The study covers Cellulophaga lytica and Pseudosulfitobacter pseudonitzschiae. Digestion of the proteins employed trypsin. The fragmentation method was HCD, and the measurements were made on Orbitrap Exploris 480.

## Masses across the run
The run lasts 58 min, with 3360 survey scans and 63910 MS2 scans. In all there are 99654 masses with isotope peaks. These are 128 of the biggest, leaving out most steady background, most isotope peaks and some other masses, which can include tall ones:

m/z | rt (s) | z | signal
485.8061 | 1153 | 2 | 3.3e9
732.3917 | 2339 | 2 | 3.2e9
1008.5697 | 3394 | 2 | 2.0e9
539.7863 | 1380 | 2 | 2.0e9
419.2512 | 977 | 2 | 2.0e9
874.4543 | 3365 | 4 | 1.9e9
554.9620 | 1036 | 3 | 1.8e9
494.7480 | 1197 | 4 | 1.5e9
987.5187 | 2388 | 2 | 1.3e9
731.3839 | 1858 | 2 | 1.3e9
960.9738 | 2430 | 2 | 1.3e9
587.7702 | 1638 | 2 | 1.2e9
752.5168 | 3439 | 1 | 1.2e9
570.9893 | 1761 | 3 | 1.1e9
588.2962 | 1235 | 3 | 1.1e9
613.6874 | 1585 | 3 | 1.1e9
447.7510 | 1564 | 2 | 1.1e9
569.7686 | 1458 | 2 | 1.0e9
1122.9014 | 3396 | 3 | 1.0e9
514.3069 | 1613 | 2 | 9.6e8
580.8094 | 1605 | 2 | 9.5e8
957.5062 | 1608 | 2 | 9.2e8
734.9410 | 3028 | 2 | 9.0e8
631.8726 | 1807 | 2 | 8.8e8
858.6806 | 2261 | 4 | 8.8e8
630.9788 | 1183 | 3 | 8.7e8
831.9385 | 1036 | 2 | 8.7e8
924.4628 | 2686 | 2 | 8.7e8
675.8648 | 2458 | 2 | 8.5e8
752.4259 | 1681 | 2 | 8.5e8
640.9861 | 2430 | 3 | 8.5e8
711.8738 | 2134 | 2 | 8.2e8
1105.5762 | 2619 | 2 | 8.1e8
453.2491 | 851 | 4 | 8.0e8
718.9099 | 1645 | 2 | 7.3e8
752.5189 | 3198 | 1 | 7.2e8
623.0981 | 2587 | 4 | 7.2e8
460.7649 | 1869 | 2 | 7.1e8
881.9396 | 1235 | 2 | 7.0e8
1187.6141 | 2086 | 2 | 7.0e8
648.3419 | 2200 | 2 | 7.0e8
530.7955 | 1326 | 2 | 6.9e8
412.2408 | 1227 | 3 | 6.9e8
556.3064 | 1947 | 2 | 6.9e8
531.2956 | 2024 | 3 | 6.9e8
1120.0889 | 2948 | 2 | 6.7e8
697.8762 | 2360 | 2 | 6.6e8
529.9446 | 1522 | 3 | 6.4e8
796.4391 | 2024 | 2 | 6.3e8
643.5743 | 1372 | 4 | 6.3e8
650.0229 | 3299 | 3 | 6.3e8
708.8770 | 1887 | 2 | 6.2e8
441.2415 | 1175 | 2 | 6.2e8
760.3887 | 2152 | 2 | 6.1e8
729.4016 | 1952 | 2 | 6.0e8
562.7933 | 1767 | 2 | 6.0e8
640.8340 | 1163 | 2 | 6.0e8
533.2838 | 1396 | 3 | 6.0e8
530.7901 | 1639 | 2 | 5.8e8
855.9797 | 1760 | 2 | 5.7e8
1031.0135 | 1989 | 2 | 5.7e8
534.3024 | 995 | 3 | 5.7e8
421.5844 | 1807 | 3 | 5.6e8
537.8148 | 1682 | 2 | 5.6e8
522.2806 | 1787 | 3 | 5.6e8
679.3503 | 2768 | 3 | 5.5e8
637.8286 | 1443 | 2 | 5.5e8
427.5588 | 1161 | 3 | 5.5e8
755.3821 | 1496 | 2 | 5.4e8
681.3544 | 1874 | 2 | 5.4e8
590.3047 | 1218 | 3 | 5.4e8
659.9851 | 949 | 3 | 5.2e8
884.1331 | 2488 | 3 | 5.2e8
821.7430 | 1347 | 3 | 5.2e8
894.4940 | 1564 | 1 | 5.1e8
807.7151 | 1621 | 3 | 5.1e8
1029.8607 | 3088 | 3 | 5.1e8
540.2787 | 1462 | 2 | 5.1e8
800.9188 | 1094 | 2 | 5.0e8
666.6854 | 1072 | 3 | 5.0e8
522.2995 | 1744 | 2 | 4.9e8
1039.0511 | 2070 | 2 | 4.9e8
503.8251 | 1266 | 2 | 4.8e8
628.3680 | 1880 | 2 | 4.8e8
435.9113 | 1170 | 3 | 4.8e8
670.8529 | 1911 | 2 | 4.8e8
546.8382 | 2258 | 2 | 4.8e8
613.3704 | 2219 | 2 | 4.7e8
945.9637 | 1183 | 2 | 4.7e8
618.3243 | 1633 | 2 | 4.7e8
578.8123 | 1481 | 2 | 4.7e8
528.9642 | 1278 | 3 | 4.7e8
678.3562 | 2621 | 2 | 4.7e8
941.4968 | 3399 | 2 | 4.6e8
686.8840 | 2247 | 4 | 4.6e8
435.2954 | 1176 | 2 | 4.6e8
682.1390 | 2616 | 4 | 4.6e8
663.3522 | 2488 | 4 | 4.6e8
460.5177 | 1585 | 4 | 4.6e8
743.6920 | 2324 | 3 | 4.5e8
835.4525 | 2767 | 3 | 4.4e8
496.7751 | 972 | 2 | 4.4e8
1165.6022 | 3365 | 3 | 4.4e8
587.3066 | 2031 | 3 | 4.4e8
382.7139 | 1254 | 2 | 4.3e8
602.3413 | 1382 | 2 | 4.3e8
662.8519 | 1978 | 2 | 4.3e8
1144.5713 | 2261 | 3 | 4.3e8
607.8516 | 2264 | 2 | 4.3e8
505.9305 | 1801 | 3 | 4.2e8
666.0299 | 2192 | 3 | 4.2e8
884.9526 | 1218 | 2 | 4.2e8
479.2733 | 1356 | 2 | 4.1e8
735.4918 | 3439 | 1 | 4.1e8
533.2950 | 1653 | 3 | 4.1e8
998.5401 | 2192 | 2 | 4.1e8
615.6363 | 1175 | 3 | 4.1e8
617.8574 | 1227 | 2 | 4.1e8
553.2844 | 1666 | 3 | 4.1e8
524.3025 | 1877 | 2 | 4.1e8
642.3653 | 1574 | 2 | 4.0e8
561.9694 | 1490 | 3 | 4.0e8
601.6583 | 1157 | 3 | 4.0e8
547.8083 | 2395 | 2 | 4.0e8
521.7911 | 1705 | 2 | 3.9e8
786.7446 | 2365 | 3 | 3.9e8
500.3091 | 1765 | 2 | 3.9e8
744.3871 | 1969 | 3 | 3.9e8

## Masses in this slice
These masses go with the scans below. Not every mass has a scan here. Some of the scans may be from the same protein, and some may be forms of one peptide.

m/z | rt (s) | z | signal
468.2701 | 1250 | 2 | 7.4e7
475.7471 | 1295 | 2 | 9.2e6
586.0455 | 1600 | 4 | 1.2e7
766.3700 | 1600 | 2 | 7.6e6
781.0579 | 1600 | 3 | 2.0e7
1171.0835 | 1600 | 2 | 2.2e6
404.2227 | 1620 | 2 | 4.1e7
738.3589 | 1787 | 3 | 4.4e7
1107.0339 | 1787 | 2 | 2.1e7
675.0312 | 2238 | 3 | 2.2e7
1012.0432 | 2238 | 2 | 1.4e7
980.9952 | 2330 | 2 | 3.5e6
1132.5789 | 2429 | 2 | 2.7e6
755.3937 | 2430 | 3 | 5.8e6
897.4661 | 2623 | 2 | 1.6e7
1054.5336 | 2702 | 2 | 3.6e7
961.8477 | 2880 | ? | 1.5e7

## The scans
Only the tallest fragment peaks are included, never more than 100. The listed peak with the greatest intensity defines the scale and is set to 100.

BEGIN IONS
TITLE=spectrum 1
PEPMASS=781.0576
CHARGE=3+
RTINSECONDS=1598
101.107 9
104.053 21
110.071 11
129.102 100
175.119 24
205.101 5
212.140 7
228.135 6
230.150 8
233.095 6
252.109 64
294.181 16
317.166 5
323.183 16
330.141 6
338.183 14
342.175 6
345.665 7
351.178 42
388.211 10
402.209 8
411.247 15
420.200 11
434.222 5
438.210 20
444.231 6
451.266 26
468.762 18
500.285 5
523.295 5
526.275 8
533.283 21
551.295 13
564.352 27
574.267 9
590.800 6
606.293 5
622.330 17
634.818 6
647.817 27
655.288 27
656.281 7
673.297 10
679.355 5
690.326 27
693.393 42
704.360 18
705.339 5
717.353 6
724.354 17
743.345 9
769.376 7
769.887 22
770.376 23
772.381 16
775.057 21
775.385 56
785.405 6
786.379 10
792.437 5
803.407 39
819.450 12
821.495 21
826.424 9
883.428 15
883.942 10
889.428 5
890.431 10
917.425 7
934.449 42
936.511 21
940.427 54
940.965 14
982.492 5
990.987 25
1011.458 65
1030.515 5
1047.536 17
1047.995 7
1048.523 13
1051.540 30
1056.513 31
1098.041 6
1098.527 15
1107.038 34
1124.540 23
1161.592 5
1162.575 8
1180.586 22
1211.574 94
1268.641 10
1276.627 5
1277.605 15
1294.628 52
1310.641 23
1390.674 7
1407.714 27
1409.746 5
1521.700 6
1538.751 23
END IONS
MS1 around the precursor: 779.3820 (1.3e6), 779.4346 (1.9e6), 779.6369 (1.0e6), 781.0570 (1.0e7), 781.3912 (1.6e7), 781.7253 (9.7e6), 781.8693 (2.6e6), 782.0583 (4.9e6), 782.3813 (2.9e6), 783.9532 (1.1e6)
Peak assignments:
101.107: a1
104.053: M immonium
175.119: y1
205.101: internal TM-CO
212.140: b2-H2O
228.135: internal NI
230.150: b2
233.095: internal TM
330.141: internal TNN
338.183: y2
342.175: internal NNI
345.665: b6^2
402.209: b7^2
411.247: y6^2
444.231: b4-H2O
451.266: y3
468.762: y7^2
526.275: y8^2
564.352: y4
590.800: y9^2
647.817: y10^2
673.297: b6-NH3
690.326: b6
693.393: y5
704.360: y11^2
769.887: y12^2
775.057: prec-H2O^3
775.385: prec-NH3^3
785.405: b7-H2O
786.379: b7-NH3
803.407: b7
821.495: y6
826.424: y13^2
917.425: b8-NH3
934.449: b8
936.511: y7
990.987: y16^2
1030.515: b9-NH3
1047.536: b9
1047.995: y17-NH3^2
1051.540: y8
1056.513: y17^2
1098.041: y18-H2O^2
1098.527: y18-NH3^2
1107.038: y18^2
1162.575: y9-H2O
1180.586: y9
1276.627: y10-H2O
1277.605: y10-NH3
1294.628: y10
1390.674: y11-NH3
1407.714: y11
1538.751: y12
First choice: KTMTNNIMINEDDKEILYR
Probability correct: 0.99
Alternatives: n/a
From: Response regulator receiver (Celly_2658, F0R9Y0)
Another precursor seems to contribute: GGHVSIAGIDGMYER, charge 2, m/z 781.38; its peaks: b3 252.109, b4 351.178, b5 438.210, b6 551.295, b7 622.330, y5 655.288, b8 679.355, b9 792.437, y9 1011.458, y10 1124.540, y11 1211.574, y12 1310.641

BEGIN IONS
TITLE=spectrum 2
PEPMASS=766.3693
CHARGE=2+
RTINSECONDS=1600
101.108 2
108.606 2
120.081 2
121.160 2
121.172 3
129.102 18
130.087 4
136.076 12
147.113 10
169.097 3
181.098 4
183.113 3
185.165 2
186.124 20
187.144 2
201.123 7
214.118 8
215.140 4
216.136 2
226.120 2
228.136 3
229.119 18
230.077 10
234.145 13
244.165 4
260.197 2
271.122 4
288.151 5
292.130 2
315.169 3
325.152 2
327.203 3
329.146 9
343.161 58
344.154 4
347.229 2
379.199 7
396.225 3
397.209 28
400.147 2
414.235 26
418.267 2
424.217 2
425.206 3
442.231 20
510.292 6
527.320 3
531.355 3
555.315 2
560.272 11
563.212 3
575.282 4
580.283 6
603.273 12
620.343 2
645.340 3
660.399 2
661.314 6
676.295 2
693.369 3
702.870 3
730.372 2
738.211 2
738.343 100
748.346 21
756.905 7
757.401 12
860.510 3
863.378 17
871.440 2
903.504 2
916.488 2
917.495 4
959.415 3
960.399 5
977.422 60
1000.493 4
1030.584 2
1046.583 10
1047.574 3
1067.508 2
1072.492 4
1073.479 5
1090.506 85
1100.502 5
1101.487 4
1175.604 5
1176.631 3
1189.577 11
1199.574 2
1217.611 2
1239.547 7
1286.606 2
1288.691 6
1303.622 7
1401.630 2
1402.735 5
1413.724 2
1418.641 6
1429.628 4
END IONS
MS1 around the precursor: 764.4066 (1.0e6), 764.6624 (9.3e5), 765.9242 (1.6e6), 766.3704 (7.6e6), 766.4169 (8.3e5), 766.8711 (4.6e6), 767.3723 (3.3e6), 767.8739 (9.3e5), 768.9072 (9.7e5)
Peak assignments:
101.108: K immonium
129.102: y1-H2O
130.087: y1-NH3
136.076: Y immonium
147.113: y1
186.124: internal NV-CO
201.123: a2
214.118: internal NV
216.136: y2-H2O
228.136: internal LN
229.119: b2
230.077: internal DN
234.145: y2
315.169: a3
325.152: b3-H2O
327.203: internal NVL
329.146: internal DNV
343.161: b3
379.199: y3-H2O
397.209: y3
414.235: a4
424.217: b4-H2O
425.206: b4-NH3
442.231: b4
527.320: a5
555.315: b5
560.272: y4
661.314: y5
748.346: y6
863.378: y7
959.415: y8-H2O
960.399: y8-NH3
977.422: y8
1072.492: y9-H2O
1073.479: y9-NH3
1090.506: y9
1189.577: y10
1303.622: y11
1401.630: y12-NH3
1418.641: y12
First choice: LDNVLNDSTYYSK
Probability correct: 0.99
Alternatives: n/a
From: Response regulator receiver (Celly_2658, F0R9Y0)

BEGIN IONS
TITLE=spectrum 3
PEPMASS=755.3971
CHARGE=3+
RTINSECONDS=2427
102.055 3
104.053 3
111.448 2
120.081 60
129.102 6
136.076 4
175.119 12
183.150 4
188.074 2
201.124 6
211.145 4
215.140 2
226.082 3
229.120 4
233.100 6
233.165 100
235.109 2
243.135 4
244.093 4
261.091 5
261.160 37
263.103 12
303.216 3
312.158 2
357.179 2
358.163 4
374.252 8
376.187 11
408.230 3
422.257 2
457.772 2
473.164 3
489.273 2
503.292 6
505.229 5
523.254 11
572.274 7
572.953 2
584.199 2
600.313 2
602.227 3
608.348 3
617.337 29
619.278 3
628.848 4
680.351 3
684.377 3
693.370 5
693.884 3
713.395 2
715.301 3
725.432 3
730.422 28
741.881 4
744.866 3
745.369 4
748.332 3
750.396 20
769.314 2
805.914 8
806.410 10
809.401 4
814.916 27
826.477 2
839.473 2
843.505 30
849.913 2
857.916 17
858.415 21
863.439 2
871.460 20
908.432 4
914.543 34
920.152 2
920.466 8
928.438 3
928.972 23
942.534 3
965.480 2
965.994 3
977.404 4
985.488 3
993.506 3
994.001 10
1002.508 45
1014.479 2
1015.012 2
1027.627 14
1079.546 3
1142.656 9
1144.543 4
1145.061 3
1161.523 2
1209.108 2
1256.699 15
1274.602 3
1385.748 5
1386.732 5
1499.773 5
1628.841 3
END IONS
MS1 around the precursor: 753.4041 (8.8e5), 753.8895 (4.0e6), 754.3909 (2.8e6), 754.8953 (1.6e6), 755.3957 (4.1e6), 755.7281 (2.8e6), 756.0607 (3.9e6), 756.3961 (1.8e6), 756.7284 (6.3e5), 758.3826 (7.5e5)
Peak assignments:
102.055: E immonium
120.081: F immonium
175.119: y1
201.124: internal DI-CO
215.140: internal IE-CO
226.082: internal EN-H2O
229.120: internal DI
233.165: a2
235.109: internal FD-CO
243.135: internal IE
244.093: internal EN
261.160: b2
263.103: internal FD
303.216: y2
357.179: internal IEN
358.163: internal DIE
374.252: y3
376.187: internal IFD
408.230: b3
422.257: y7^2
457.772: y8^2
473.164: internal NEND
489.273: internal IFDI
503.292: y4
505.229: internal FDIE
523.254: b4
600.313: y5-NH3
617.337: y5
628.848: y11^2
693.370: y12^2
713.395: y6-NH3
730.422: y6
741.881: y13-NH3^2
750.396: y13^2
805.914: y14-H2O^2
806.410: y14-NH3^2
814.916: y14^2
826.477: y7-NH3
843.505: y7
871.460: y15^2
914.543: y8
920.466: y16-NH3^2
928.972: y16^2
993.506: y17-H2O^2
994.001: y17-NH3^2
1002.508: y17^2
1027.627: y9
1142.656: y10
1256.699: y11
1385.748: y12
1499.773: y13
First choice: FIFDIENENDLALINEAKR
Probability correct: 0.90
Alternatives: n/a
From: Response regulator receiver (Celly_2658, F0R9Y0)

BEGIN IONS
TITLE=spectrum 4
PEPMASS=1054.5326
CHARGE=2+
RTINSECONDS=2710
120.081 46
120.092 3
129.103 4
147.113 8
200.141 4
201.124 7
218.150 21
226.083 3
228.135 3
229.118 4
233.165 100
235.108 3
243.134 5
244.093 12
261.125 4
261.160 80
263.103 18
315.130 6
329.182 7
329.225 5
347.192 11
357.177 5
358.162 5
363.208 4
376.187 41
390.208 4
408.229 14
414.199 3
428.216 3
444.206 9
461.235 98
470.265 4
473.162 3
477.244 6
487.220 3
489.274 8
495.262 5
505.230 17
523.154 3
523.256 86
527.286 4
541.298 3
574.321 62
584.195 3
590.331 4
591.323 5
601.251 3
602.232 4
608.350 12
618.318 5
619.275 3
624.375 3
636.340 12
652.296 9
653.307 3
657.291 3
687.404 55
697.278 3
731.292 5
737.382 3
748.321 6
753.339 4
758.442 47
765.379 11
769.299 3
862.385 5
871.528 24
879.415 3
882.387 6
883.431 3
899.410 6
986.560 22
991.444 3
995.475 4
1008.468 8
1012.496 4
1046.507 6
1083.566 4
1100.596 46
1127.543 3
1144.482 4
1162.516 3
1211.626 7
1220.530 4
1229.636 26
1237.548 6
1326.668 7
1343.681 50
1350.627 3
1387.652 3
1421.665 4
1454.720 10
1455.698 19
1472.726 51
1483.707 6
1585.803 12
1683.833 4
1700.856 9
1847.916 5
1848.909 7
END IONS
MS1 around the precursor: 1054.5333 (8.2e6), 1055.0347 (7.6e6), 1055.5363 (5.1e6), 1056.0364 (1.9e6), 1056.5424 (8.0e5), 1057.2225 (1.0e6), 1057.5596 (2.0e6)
Compared with scan 3, this peptide measures about 156.12 Da lighter. The peaks in common include scan 3's b2, b3 and b4. Shifted by that mass: that scan's y8 to 758.442 (y7 here), y9 to 871.528 (y8 here), y10 to 986.560 (y9 here), y11 to 1100.596 (y10 here), y12 to 1229.636 (y11 here).
Peak assignments:
120.081: F immonium
129.103: y1-H2O
147.113: y1
200.141: y2-H2O
201.124: y2-NH3
218.150: y2
226.083: internal EN-H2O
228.135: internal IN
229.118: internal DI
233.165: a2
235.108: internal FD-CO
243.134: internal IE
244.093: internal EN
261.160: b2
263.103: internal FD
315.130: internal NEA
329.182: y3-H2O
347.192: y3
357.177: internal IEN
358.162: internal DIE
376.187: internal IFD
408.229: b3
414.199: internal NDLA
428.216: internal INEA
444.206: y4-NH3
461.235: y4
470.265: internal LINE
473.162: internal NEND
489.274: internal IFDI
495.262: a4
505.230: internal FDIE
523.256: b4
574.321: y5
636.340: b5
687.404: y6
737.382: a6
758.442: y7
765.379: b6
871.528: y8
986.560: y9
991.444: b8-NH3
1008.468: b8
1083.566: y10-NH3
1100.596: y10
1211.626: y11-H2O
1229.636: y11
1237.548: b10
1326.668: y12-NH3
1343.681: y12
1350.627: b11
1421.665: b12
1454.720: y13-H2O
1455.698: y13-NH3
1472.726: y13
1585.803: y14
1700.856: y15
1847.916: y16
1848.909: y16 isotope
First choice: FIFDIENENDLALINEAK
Probability correct: 0.99
Alternatives: n/a
From: Response regulator receiver (Celly_2658, F0R9Y0)

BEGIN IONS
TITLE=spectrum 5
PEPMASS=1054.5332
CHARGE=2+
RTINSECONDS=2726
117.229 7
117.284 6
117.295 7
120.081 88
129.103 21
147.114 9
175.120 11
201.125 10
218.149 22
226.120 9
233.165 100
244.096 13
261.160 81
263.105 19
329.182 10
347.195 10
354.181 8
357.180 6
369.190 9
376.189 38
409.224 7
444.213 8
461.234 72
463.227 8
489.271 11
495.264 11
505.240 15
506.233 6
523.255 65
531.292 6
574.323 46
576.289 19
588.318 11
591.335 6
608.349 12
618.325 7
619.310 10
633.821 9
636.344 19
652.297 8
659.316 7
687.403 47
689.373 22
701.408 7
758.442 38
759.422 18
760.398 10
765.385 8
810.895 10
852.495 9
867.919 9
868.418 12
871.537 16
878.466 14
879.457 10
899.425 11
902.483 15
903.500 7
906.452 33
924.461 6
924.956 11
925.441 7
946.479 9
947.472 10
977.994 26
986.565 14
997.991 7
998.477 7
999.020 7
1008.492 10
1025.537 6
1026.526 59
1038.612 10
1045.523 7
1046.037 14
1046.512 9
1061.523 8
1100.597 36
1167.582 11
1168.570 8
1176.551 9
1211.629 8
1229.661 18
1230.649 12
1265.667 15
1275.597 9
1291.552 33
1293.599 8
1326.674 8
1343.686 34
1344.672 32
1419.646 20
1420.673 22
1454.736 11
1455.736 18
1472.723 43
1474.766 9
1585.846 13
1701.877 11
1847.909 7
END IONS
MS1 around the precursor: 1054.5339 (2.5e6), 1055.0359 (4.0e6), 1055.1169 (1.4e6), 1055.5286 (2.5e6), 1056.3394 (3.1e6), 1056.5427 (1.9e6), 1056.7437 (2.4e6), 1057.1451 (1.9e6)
Same precursor as scan 4 and at about the same time. Shared peaks include scan 4's y7, y8, y9, y10, y11, y12, y13 and y16.
Peak assignments:
120.081: F immonium
129.103: y1-H2O
147.114: y1
201.125: y2-NH3
218.149: y2
233.165: a2
244.096: internal EN
261.160: b2
263.105: internal FD
329.182: y3-H2O
347.195: y3
357.180: internal IEN
376.189: internal IFD
444.213: y4-NH3
461.234: y4
489.271: internal IFDI
495.264: a4
505.240: b4-H2O
523.255: b4
574.323: y5
608.349: a5
618.325: b5-H2O
636.344: b5
687.403: y6
758.442: y7
765.385: b6
871.537: y8
924.461: y16^2
924.956: y16^2 isotope
986.565: y9
1045.523: prec-H2O^2
1046.037: prec-NH3^2
1100.597: y10
1211.629: y11-H2O
1229.661: y11
1326.674: y12-NH3
1343.686: y12
1454.736: y13-H2O
1455.736: y13-H2O isotope
1472.723: y13
1847.909: y16
First choice: FIFDIENENDLALINEAK
Probability correct: 0.98
Alternatives: n/a
From: Response regulator receiver (Celly_2658, F0R9Y0)

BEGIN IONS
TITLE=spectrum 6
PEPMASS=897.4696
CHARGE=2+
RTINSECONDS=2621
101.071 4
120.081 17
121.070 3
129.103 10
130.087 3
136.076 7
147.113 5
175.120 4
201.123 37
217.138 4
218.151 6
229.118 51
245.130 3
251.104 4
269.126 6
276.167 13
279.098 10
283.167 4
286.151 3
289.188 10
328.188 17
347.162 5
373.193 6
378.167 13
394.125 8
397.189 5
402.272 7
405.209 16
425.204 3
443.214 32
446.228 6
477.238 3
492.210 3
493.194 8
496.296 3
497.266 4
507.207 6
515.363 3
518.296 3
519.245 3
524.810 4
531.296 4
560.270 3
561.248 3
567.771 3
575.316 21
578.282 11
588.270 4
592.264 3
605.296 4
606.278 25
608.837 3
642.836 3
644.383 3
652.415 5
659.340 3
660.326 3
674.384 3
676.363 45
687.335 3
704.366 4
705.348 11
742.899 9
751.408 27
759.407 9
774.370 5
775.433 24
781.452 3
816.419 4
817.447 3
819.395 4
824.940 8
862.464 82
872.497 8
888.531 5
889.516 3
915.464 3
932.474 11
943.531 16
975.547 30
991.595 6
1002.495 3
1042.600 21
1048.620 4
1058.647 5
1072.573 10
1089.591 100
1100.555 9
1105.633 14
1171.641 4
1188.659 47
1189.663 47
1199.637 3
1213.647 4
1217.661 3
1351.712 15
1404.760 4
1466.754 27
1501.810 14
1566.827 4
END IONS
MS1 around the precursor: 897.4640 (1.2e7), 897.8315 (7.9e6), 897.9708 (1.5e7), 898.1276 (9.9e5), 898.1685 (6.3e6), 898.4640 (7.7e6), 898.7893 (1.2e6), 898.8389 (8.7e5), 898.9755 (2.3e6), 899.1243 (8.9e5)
Peak assignments:
136.076: Y immonium
175.120: y1
201.123: a2
229.118: b2
251.104: internal DY-CO
276.167: y2
279.098: internal DY
328.188: b3
378.167: internal VDY
405.209: y3
425.204: b4-H2O
443.214: b4
477.238: internal VDYV
492.210: internal DYVN
518.296: y4
575.316: y5
578.282: a5
588.270: b5-H2O
606.278: b5
659.340: y6-NH3
676.363: y6
687.335: b6-H2O
705.348: b6
775.433: y7
819.395: b7
862.464: y8
932.474: b8
975.547: y9
1072.573: y10-NH3
1089.591: y10
1100.555: b10-H2O
1171.641: y11-NH3
1188.659: y11
1351.712: y12
1466.754: y13
First choice: DLVDYVNLSVTGIETR
Probability correct: 0.99
Alternatives: n/a
From: Response regulator receiver (Celly_2658, F0R9Y0)
Another precursor seems to contribute: KMSALLDLAVFPGNQGGPLEHIIAAK, charge 3, m/z 897.50; its peaks: y1 147.113, y2 218.151, y3 289.188, y4 402.272, b5 531.296, b6 644.383, y6 652.415, b7 759.407, y7 781.452, b8 872.497, b9 943.531, y9 991.595, b10 1042.600, y10 1048.620, y11 1105.633, b11 1189.663, y14 1404.760, y15 1501.810

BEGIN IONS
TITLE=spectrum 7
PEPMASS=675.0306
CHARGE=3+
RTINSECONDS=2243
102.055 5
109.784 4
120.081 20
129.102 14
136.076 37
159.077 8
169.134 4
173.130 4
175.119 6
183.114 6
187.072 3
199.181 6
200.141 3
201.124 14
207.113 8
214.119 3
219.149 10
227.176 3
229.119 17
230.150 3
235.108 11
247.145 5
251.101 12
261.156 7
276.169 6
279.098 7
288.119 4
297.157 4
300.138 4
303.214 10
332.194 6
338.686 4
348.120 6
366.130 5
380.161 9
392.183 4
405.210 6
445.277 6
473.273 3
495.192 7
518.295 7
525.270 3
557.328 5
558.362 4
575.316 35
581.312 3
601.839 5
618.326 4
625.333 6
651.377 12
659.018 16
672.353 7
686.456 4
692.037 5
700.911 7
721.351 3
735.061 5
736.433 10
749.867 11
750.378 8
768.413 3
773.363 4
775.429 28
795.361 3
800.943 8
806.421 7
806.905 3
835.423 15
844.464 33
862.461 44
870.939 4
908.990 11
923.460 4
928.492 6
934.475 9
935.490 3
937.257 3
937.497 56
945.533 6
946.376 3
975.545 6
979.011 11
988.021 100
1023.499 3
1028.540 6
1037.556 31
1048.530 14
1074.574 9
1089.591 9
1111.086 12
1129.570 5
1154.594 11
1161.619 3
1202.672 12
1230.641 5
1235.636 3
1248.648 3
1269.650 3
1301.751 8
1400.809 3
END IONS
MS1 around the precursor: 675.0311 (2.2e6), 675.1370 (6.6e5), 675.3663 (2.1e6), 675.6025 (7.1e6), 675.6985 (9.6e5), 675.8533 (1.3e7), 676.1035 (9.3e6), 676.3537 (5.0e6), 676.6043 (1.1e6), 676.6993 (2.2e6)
Compared with scan 6, the neutral mass is about 229.15 Da heavier. Recurring here: scan 6's y2, y3, y4, y5, y7, y8, y9 and y10. Shifted by that mass: scan 6's b3 to 557.328 (b5 here), b4 to 672.353 (b6 here), b5 to 835.423 (b7 here), b6 to 934.475 (b8 here), b7 to 1048.530 (b9 here).
Peak assignments:
102.055: E immonium
136.076: Y immonium
175.119: y1
230.150: b2
276.169: y2
338.686: y6^2
405.210: y3
518.295: y4
557.328: b5
575.316: y5
581.312: b10^2
672.353: b6
775.429: y7
800.943: b15-H2O^2
835.423: b7
844.464: y8-H2O
862.461: y8
934.475: b8
975.545: y9
1048.530: b9
1089.591: y10
1161.619: b10
1230.641: b11-H2O
1248.648: b11
First choice: TKDLVDYVNLSVTGIETR
Probability correct: 0.99
Alternatives: n/a
From: Response regulator receiver (Celly_2658, F0R9Y0)
Another precursor seems to contribute: IDYSFVTGESEAVVKESGDKILAGGK, charge 4, m/z 675.60; its peaks: b2 229.119, y3 261.156, y4 332.194, b3 392.183, y5 445.277, y6 558.362, y7 686.456, y10 945.533, y11 1074.574, y12 1202.672, y13 1301.751, y14 1400.809

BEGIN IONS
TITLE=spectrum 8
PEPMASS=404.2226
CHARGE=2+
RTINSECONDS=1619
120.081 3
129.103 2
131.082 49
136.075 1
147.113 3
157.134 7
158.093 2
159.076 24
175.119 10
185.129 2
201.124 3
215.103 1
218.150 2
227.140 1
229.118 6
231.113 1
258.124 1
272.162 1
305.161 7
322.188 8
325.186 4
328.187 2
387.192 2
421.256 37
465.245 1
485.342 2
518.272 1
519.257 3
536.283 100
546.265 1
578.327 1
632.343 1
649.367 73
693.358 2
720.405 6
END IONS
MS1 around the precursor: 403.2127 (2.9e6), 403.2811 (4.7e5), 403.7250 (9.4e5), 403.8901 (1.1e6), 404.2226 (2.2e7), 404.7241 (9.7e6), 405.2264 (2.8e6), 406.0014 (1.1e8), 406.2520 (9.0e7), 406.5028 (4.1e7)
Peak assignments:
120.081: F immonium
131.082: a2
157.134: internal AI-CO
158.093: y1-NH3
159.076: b2
175.119: y1
185.129: internal AI
201.124: internal ID-CO
215.103: internal DV
229.118: internal ID
272.162: b3
305.161: y2-NH3
322.188: y2
325.186: y5^2
328.187: internal IDV
387.192: b4
421.256: y3
518.272: y4-H2O
519.257: y4-NH3
536.283: y4
632.343: y5-NH3
649.367: y5
720.405: y6
First choice: SAIDVFR
Probability correct: 0.99
Alternatives: n/a
From: Response regulator receiver (Celly_2658, F0R9Y0)

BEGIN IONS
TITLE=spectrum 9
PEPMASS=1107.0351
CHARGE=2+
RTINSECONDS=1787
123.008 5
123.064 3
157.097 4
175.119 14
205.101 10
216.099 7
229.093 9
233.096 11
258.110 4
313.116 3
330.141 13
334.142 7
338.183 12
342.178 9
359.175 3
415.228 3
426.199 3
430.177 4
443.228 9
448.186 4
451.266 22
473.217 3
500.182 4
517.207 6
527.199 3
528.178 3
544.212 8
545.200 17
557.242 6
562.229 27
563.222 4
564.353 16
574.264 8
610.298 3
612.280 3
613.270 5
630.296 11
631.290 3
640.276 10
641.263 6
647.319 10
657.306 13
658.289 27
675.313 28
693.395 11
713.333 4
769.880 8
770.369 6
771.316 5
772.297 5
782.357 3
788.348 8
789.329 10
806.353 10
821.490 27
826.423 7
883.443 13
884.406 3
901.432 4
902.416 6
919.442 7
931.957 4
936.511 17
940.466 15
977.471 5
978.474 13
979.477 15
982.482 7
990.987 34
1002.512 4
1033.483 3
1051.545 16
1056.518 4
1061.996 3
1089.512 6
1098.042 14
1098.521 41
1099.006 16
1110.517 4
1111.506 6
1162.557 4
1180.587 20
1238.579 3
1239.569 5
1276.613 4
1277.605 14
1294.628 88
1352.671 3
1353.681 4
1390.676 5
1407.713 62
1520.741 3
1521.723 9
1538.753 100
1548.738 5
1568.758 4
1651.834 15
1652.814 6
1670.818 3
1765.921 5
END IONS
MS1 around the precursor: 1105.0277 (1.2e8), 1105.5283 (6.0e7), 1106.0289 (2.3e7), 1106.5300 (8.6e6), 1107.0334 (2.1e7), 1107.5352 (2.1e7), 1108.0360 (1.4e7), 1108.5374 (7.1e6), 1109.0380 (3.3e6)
Against scan 1, the neutral mass is about 128.10 Da lighter. The peaks in common include scan 1's y9, y10, y11, y12, y12^2, y13^2, y16^2 and y17^2. Shifted by that mass: that scan's b6 to 562.229 (b5 here), b7 to 675.313 (b6 here), b8 to 806.353 (b7 here), b9 to 919.442 (b8 here).
Peak assignments:
175.119: y1
205.101: a2
216.099: internal TN
229.093: internal NN
233.096: b2
330.141: internal TNN
334.142: b3
338.183: y2
342.178: internal NNI
359.175: internal NIM
430.177: b4-H2O
443.228: internal TNNI
448.186: b4
451.266: y3
473.217: internal NNIM
545.200: b5-NH3
562.229: b5
564.353: y4
647.319: a6
657.306: b6-H2O
658.289: b6-NH3
675.313: b6
693.395: y5
769.880: y12^2
788.348: b7-H2O
789.329: b7-NH3
806.353: b7
821.490: y6
826.423: y13^2
883.443: y14^2
901.432: b8-H2O
902.416: b8-NH3
919.442: b8
931.957: y15-NH3^2
936.511: y7
940.466: y15^2
982.482: y16-NH3^2
990.987: y16^2
1033.483: b9
1051.545: y8
1056.518: y17^2
1098.521: prec-NH3^2
1180.587: y9
1276.613: y10-H2O
1277.605: y10-NH3
1294.628: y10
1390.676: y11-NH3
1407.713: y11
1520.741: y12-H2O
1521.723: y12-NH3
1538.753: y12
1651.834: y13
First choice: TMTNNIMINEDDKEILYR
Probability correct: 0.99
Alternatives: n/a
From: Response regulator receiver (Celly_2658, F0R9Y0)

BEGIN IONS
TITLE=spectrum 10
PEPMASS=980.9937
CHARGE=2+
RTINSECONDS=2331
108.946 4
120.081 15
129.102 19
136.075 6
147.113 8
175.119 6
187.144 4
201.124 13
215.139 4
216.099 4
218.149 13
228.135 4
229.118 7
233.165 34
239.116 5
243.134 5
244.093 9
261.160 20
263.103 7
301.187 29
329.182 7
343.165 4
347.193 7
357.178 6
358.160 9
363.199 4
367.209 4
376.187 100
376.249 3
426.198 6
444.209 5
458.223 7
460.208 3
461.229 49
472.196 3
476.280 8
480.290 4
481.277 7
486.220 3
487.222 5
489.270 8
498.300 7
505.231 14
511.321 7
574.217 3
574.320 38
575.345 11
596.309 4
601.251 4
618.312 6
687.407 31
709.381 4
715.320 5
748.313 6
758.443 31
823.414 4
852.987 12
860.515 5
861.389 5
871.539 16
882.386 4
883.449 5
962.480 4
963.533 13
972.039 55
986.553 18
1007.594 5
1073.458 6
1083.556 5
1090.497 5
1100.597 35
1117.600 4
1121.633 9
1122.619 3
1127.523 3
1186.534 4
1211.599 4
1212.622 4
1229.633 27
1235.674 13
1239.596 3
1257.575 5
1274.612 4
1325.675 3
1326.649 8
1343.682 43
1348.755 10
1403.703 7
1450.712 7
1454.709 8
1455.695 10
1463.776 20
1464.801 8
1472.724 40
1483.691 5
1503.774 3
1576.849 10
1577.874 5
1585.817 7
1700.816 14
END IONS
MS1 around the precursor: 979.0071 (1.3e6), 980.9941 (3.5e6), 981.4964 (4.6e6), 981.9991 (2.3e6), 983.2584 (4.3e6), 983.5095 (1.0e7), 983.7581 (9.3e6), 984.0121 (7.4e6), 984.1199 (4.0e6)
Against scan 4, this peptide measures about 147.08 Da lighter. Recurring here: that scan's y6, y7, y9, y10, y11, y12, y13 and y14. Moved by the same mass: that scan's b4 to 376.187 (b3 here), b5 to 489.270 (b4 here), b6 to 618.312 (b5 here), b8 to 861.389 (b7 here), y16 to 1700.816 (y15 here).
Peak assignments:
120.081: F immonium
129.102: y1-H2O
147.113: y1
201.124: y2-NH3
215.139: internal IE-CO
216.099: internal EN-CO
218.149: y2
228.135: internal IN
229.118: internal DI
233.165: a2
243.134: internal IE
244.093: internal EN
261.160: b2
263.103: internal FD
329.182: y3-H2O
347.193: y3
357.178: internal IEN
358.160: internal DIE
376.187: b3
444.209: y4-NH3
486.220: internal IENE
489.270: b4
505.231: internal FDIE
574.320: y5
618.312: b5
687.407: y6
758.443: y7
861.389: b7
986.553: y9
1083.556: y10-NH3
1100.597: y10
1186.534: b10-NH3
1212.622: y11-NH3
1229.633: y11
1257.575: b11-NH3
1325.675: y12-H2O
1326.649: y12-NH3
1343.682: y12
1454.709: y13-H2O
1455.695: y13-NH3
1472.724: y13
1585.817: y14
1700.816: y15
First choice: IFDIENENDLALINEAK
Probability correct: 0.90
Alternatives: n/a
From: Response regulator receiver (Celly_2658, F0R9Y0)

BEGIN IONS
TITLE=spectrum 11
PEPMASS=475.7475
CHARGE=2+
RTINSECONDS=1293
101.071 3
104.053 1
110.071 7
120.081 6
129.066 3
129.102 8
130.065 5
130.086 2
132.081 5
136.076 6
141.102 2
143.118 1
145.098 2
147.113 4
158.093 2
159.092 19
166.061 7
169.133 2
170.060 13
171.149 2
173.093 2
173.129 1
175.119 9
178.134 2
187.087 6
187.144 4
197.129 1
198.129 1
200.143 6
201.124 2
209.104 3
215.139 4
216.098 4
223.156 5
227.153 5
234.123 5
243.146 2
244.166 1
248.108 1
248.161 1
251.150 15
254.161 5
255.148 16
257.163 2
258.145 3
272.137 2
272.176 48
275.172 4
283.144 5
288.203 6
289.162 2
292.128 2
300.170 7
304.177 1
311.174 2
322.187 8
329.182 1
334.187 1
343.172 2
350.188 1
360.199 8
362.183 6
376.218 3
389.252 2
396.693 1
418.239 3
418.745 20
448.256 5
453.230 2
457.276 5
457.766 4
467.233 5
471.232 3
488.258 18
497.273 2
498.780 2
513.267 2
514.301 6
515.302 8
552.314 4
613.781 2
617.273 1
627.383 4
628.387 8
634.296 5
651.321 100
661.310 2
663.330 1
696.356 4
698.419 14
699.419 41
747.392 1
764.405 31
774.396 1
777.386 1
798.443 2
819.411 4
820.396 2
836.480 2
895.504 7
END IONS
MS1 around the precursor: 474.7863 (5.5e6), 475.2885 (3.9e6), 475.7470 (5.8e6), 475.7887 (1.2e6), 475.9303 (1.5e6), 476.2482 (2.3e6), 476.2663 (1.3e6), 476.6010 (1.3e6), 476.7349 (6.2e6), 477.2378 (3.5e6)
Peak assignments: -
First choice: none found

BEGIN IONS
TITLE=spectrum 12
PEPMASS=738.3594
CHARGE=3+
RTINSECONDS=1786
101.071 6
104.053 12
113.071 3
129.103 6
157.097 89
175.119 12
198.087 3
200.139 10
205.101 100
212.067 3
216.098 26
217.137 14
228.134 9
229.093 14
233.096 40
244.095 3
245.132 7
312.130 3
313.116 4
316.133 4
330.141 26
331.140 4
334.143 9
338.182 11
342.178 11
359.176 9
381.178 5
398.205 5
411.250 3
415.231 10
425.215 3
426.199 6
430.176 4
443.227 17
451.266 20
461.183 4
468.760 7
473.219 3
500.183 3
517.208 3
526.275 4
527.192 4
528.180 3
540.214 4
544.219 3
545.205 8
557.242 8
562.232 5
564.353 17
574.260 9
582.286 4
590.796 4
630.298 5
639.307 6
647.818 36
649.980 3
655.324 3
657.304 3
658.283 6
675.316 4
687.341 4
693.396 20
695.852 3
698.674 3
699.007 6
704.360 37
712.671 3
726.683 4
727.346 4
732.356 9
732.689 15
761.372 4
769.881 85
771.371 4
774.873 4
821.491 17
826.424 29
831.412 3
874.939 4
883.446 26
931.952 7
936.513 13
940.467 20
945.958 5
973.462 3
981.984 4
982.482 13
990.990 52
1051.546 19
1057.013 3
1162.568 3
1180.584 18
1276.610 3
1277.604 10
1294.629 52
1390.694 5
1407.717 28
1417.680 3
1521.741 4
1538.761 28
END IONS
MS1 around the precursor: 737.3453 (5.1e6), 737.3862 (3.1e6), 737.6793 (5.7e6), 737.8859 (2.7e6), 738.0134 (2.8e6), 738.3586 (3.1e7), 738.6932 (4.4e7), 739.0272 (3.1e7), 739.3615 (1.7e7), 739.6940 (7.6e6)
The same neutral mass as scan 9, in a different charge state and at about the same time. The peaks in common include that scan's y10, y11, y12, y12^2, y13^2, y14^2, y15^2 and y16^2.
Peak assignments:
104.053: M immonium
175.119: y1
198.087: internal TN-H2O
200.139: internal NI-CO
205.101: a2
216.098: internal TN
217.137: internal IM-CO
228.134: internal NI
229.093: internal NN
233.096: b2
244.095: internal NE
245.132: internal IM
312.130: internal TNN-H2O
316.133: b3-H2O
330.141: internal TNN
334.143: b3
338.182: y2
342.178: internal NNI
359.176: internal NIM
411.250: y6^2
430.176: b4-H2O
443.227: internal TNNI
451.266: y3
461.183: internal MTNN
468.760: y7^2
473.219: internal NNIM
526.275: y8^2
544.219: b5-H2O
545.205: b5-NH3
562.232: b5
564.353: y4
582.286: y9-NH3^2
590.796: y9^2
639.307: y10-NH3^2
647.818: y10^2
657.304: b6-H2O
658.283: b6-NH3
675.316: b6
693.396: y5
695.852: y11-NH3^2
704.360: y11^2
732.356: prec-H2O^3
732.689: prec-NH3^3
761.372: y12-NH3^2
769.881: y12^2
821.491: y6
826.424: y13^2
874.939: y14-NH3^2
883.446: y14^2
931.952: y15-NH3^2
936.513: y7
940.467: y15^2
981.984: y16-H2O^2
982.482: y16-NH3^2
990.990: y16^2
1051.546: y8
1162.568: y9-H2O
1180.584: y9
1276.610: y10-H2O
1277.604: y10-NH3
1294.629: y10
1390.694: y11-NH3
1407.717: y11
1521.741: y12-NH3
1538.761: y12
First choice: TMTNNIMINEDDKEILYR
Probability correct: 0.99
Alternatives: n/a
From: Response regulator receiver (Celly_2658, F0R9Y0)

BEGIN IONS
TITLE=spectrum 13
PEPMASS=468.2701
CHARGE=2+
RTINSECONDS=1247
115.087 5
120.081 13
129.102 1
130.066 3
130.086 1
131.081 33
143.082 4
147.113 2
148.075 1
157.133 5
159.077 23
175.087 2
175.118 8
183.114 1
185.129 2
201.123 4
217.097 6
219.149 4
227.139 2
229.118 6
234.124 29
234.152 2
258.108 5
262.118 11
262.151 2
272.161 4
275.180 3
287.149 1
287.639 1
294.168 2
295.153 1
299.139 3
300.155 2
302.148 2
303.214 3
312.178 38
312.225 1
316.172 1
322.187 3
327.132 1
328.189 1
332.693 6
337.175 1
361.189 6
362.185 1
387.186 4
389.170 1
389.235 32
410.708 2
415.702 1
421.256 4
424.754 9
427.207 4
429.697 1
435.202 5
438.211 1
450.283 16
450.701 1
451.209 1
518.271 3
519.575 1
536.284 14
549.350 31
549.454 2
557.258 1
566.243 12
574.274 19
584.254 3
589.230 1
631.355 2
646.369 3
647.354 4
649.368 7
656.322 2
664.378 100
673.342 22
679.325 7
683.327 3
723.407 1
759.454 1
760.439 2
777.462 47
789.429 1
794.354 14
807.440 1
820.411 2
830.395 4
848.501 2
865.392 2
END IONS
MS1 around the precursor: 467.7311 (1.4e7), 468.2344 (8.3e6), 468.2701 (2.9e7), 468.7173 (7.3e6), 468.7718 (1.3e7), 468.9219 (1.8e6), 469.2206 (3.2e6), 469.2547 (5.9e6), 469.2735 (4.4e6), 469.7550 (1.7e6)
Compared with scan 8, the neutral mass is about 128.10 Da heavier. Recurring here: scan 8's b2, b3 and b4. Shifted by that mass: scan 8's y1 to 303.214 (y2 here), y2 to 450.283 (y3 here), y3 to 549.350 (y4 here), y4 to 664.378 (y5 here), y5 to 777.462 (y6 here).
Peak assignments:
120.081: F immonium
129.102: y1-H2O
130.086: y1-NH3
131.081: a2
147.113: y1
157.133: internal AI-CO
159.077: b2
185.129: internal AI
201.123: internal ID-CO
229.118: internal ID
272.161: b3
275.180: y4^2
300.155: internal AID
303.214: y2
328.189: internal IDV
332.693: y5^2
387.186: b4
389.235: y6^2
424.754: y7^2
450.283: y3
518.271: internal DVFR
549.350: y4
646.369: y5-H2O
647.354: y5-NH3
664.378: y5
759.454: y6-H2O
760.439: y6-NH3
777.462: y6
789.429: b7
848.501: y7
First choice: SAIDVFRK
Probability correct: 0.99
Alternatives: n/a
From: Response regulator receiver (Celly_2658, F0R9Y0)
Another precursor seems to contribute: NFVFDHR, charge 2, m/z 467.73; its peaks: y1 175.118, b2 262.118, y2 312.178, b3 361.189, y3 427.207, y4 574.274, y5 673.342, y6 820.411

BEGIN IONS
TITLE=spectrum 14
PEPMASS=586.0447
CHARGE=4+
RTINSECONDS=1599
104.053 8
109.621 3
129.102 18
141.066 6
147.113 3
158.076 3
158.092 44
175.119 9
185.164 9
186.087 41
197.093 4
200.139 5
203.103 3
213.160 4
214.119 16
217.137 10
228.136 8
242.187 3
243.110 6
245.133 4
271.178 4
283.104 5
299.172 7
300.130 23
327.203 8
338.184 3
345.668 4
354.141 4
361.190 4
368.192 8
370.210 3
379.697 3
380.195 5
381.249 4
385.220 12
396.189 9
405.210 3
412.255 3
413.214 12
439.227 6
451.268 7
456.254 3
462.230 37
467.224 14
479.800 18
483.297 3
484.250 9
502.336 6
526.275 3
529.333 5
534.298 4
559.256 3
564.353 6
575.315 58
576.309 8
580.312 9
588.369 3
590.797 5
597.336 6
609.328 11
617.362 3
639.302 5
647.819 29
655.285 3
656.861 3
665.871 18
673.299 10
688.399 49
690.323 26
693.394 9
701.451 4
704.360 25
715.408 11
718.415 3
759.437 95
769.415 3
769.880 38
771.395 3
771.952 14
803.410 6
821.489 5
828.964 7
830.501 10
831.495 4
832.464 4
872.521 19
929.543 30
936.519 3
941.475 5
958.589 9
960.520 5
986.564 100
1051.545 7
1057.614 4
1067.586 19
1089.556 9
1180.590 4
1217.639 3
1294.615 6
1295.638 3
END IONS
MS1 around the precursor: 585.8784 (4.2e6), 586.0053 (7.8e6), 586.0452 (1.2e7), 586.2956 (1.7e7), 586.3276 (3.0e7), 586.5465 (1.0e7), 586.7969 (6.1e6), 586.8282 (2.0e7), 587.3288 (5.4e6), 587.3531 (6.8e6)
The same neutral mass as scan 1, in a different charge state and at about the same time. Shared peaks include that scan's y8, y8^2, y9, y9^2, y10, y10^2, y11^2 and y12^2.
Peak assignments:
104.053: M immonium
158.092: y1-NH3
175.119: y1
338.184: y2
345.668: b6^2
361.190: b3
451.268: y3
526.275: y8^2
559.256: b5-NH3
564.353: y4
590.797: y9^2
639.302: y10-NH3^2
647.819: y10^2
673.299: b6-NH3
690.323: b6
693.394: y5
704.360: y11^2
769.880: y12^2
803.410: b7
821.489: y6
936.519: y7
1051.545: y8
1180.590: y9
1294.615: y10
First choice: KTMTNNIMINEDDKEILYR
Probability correct: 0.99
Alternatives: n/a
From: Response regulator receiver (Celly_2658, F0R9Y0)
Another precursor seems to contribute: NAGGLAIIGTER, charge 2, m/z 586.33; its peaks: b2 186.087, b3 243.110, b4 300.130, y3 405.210, b5 413.214, y4 462.230, b6 484.250, y5 575.315, b7 597.336, y6 688.399, y7 759.437, y8 872.521, y9 929.543, y10 986.564

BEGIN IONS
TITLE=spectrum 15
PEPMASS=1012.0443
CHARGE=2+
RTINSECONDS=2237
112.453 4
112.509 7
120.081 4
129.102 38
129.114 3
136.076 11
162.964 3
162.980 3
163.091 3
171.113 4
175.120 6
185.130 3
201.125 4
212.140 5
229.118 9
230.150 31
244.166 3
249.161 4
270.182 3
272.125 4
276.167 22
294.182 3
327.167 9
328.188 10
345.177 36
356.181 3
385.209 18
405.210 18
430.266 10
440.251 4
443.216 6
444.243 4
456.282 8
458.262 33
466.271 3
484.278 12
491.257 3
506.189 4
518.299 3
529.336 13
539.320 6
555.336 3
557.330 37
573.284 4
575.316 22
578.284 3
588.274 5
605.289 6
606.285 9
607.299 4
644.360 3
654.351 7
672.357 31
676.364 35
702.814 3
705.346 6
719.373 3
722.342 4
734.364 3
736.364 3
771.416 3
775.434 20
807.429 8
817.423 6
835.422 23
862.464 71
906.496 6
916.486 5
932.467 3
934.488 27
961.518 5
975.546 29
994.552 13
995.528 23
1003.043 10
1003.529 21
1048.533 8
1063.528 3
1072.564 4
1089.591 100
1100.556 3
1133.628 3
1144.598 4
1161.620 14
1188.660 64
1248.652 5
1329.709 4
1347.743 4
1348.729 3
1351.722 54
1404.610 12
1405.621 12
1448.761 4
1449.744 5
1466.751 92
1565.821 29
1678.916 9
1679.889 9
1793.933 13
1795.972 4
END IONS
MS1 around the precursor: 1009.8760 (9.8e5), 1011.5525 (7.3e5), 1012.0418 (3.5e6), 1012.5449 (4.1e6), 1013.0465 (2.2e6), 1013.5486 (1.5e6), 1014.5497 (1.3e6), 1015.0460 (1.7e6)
Same neutral mass as scan 7, in a different charge state and at about the same time. The peaks in common include that scan's y2, y3, y4, y5, y7, y8, y9 and y10.
Peak assignments:
129.114: R immonium
136.076: Y immonium
171.113: internal GI
175.120: y1
201.125: internal LS
212.140: b2-H2O
229.118: internal DL
230.150: b2
276.167: y2
327.167: b3-H2O
328.188: internal DLV
345.177: b3
405.210: y3
430.266: a4
440.251: b4-H2O
443.216: internal DLVD
456.282: internal KDLV
458.262: b4
518.299: y4
529.336: a5
539.320: b5-H2O
557.330: b5
575.316: y5
644.360: a6
654.351: b6-H2O
672.357: b6
676.364: y6
775.434: y7
807.429: a7
835.422: b7
862.464: y8
906.496: a8
916.486: b8-H2O
934.488: b8
961.518: y17^2
975.546: y9
1003.043: prec-H2O^2
1003.529: prec-NH3^2
1048.533: b9
1072.564: y10-NH3
1089.591: y10
1133.628: a10
1144.598: b10-NH3
1161.620: b10
1188.660: y11
1248.652: b11
1329.709: b12-H2O
1351.722: y12
1448.761: b13
1466.751: y13
1565.821: y14
1678.916: y15
1793.933: y16
First choice: TKDLVDYVNLSVTGIETR
Probability correct: 0.99
Alternatives: n/a
From: Response regulator receiver (Celly_2658, F0R9Y0)

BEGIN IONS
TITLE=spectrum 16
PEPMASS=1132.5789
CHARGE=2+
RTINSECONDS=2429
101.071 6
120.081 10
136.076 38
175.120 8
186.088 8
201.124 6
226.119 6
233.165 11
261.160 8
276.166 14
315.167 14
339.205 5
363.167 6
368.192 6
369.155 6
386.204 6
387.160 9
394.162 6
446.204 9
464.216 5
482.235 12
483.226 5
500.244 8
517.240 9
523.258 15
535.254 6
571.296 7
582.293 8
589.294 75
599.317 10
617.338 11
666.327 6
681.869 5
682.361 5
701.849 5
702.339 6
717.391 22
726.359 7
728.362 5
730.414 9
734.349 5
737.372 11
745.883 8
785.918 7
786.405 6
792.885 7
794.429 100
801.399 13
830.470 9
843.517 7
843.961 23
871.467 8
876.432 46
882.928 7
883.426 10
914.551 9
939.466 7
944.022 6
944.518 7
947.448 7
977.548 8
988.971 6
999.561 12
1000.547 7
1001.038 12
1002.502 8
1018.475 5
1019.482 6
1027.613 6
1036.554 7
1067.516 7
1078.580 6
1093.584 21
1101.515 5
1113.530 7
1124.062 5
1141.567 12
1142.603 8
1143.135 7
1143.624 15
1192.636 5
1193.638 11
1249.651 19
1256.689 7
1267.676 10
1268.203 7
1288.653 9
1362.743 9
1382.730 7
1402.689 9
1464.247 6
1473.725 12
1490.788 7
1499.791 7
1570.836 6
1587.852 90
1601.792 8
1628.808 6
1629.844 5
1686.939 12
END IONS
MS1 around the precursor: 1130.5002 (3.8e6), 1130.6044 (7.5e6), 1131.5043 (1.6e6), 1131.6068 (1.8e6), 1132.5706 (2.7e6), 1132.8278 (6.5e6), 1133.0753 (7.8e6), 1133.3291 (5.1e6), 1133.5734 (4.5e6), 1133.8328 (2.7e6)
Same neutral mass as scan 3, at another charge and at about the same time. The peaks in common include scan 3's y6, y7, y8, y9, y11, y13, y15^2 and y17^2.
Peak assignments:
120.081: F immonium
175.120: y1
233.165: a2
261.160: b2
523.258: b4
599.317: y5-H2O
617.338: y5
730.414: y6
843.517: y7
871.467: y15^2
914.551: y8
1002.502: y17^2
1027.613: y9
1124.062: prec-NH3^2
1256.689: y11
1499.791: y13
1628.808: y14
1629.844: b14-H2O
First choice: FIFDIENENDLALINEAKR
Probability correct: 0.90
Alternatives: n/a
From: Response regulator receiver (Celly_2658, F0R9Y0)

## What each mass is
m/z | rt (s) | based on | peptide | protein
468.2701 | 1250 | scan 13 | SAIDVFRK | Response regulator receiver (F0R9Y0)
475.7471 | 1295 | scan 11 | not assigned | -
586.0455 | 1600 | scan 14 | KTMTNNIMINEDDKEILYR | Response regulator receiver (F0R9Y0)
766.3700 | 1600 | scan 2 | LDNVLNDSTYYSK | Response regulator receiver (F0R9Y0)
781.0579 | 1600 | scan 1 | KTMTNNIMINEDDKEILYR | Response regulator receiver (F0R9Y0)
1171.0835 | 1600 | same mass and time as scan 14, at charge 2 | KTMTNNIMINEDDKEILYR | Response regulator receiver (F0R9Y0)
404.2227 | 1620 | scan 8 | SAIDVFR | Response regulator receiver (F0R9Y0)
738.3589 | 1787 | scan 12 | TMTNNIMINEDDKEILYR | Response regulator receiver (F0R9Y0)
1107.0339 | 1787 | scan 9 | TMTNNIMINEDDKEILYR | Response regulator receiver (F0R9Y0)
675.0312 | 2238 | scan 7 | TKDLVDYVNLSVTGIETR | Response regulator receiver (F0R9Y0)
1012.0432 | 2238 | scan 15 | TKDLVDYVNLSVTGIETR | Response regulator receiver (F0R9Y0)
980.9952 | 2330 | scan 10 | IFDIENENDLALINEAK | Response regulator receiver (F0R9Y0)
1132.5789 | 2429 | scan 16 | FIFDIENENDLALINEAKR | Response regulator receiver (F0R9Y0)
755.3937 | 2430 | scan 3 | FIFDIENENDLALINEAKR | Response regulator receiver (F0R9Y0)
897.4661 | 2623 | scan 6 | DLVDYVNLSVTGIETR | Response regulator receiver (F0R9Y0)
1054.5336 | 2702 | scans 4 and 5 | FIFDIENENDLALINEAK | Response regulator receiver (F0R9Y0)
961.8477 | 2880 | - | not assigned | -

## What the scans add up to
- Scans 1, 2, 3, 4, 5, 6, 7, 8, 9, 10, 12, 13, 14, 15 and 16: 10 peptides of Response regulator receiver (Celly_2658, F0R9Y0). These scans cover residues 131-169, 176-193 and 199-217 of its 221 residues.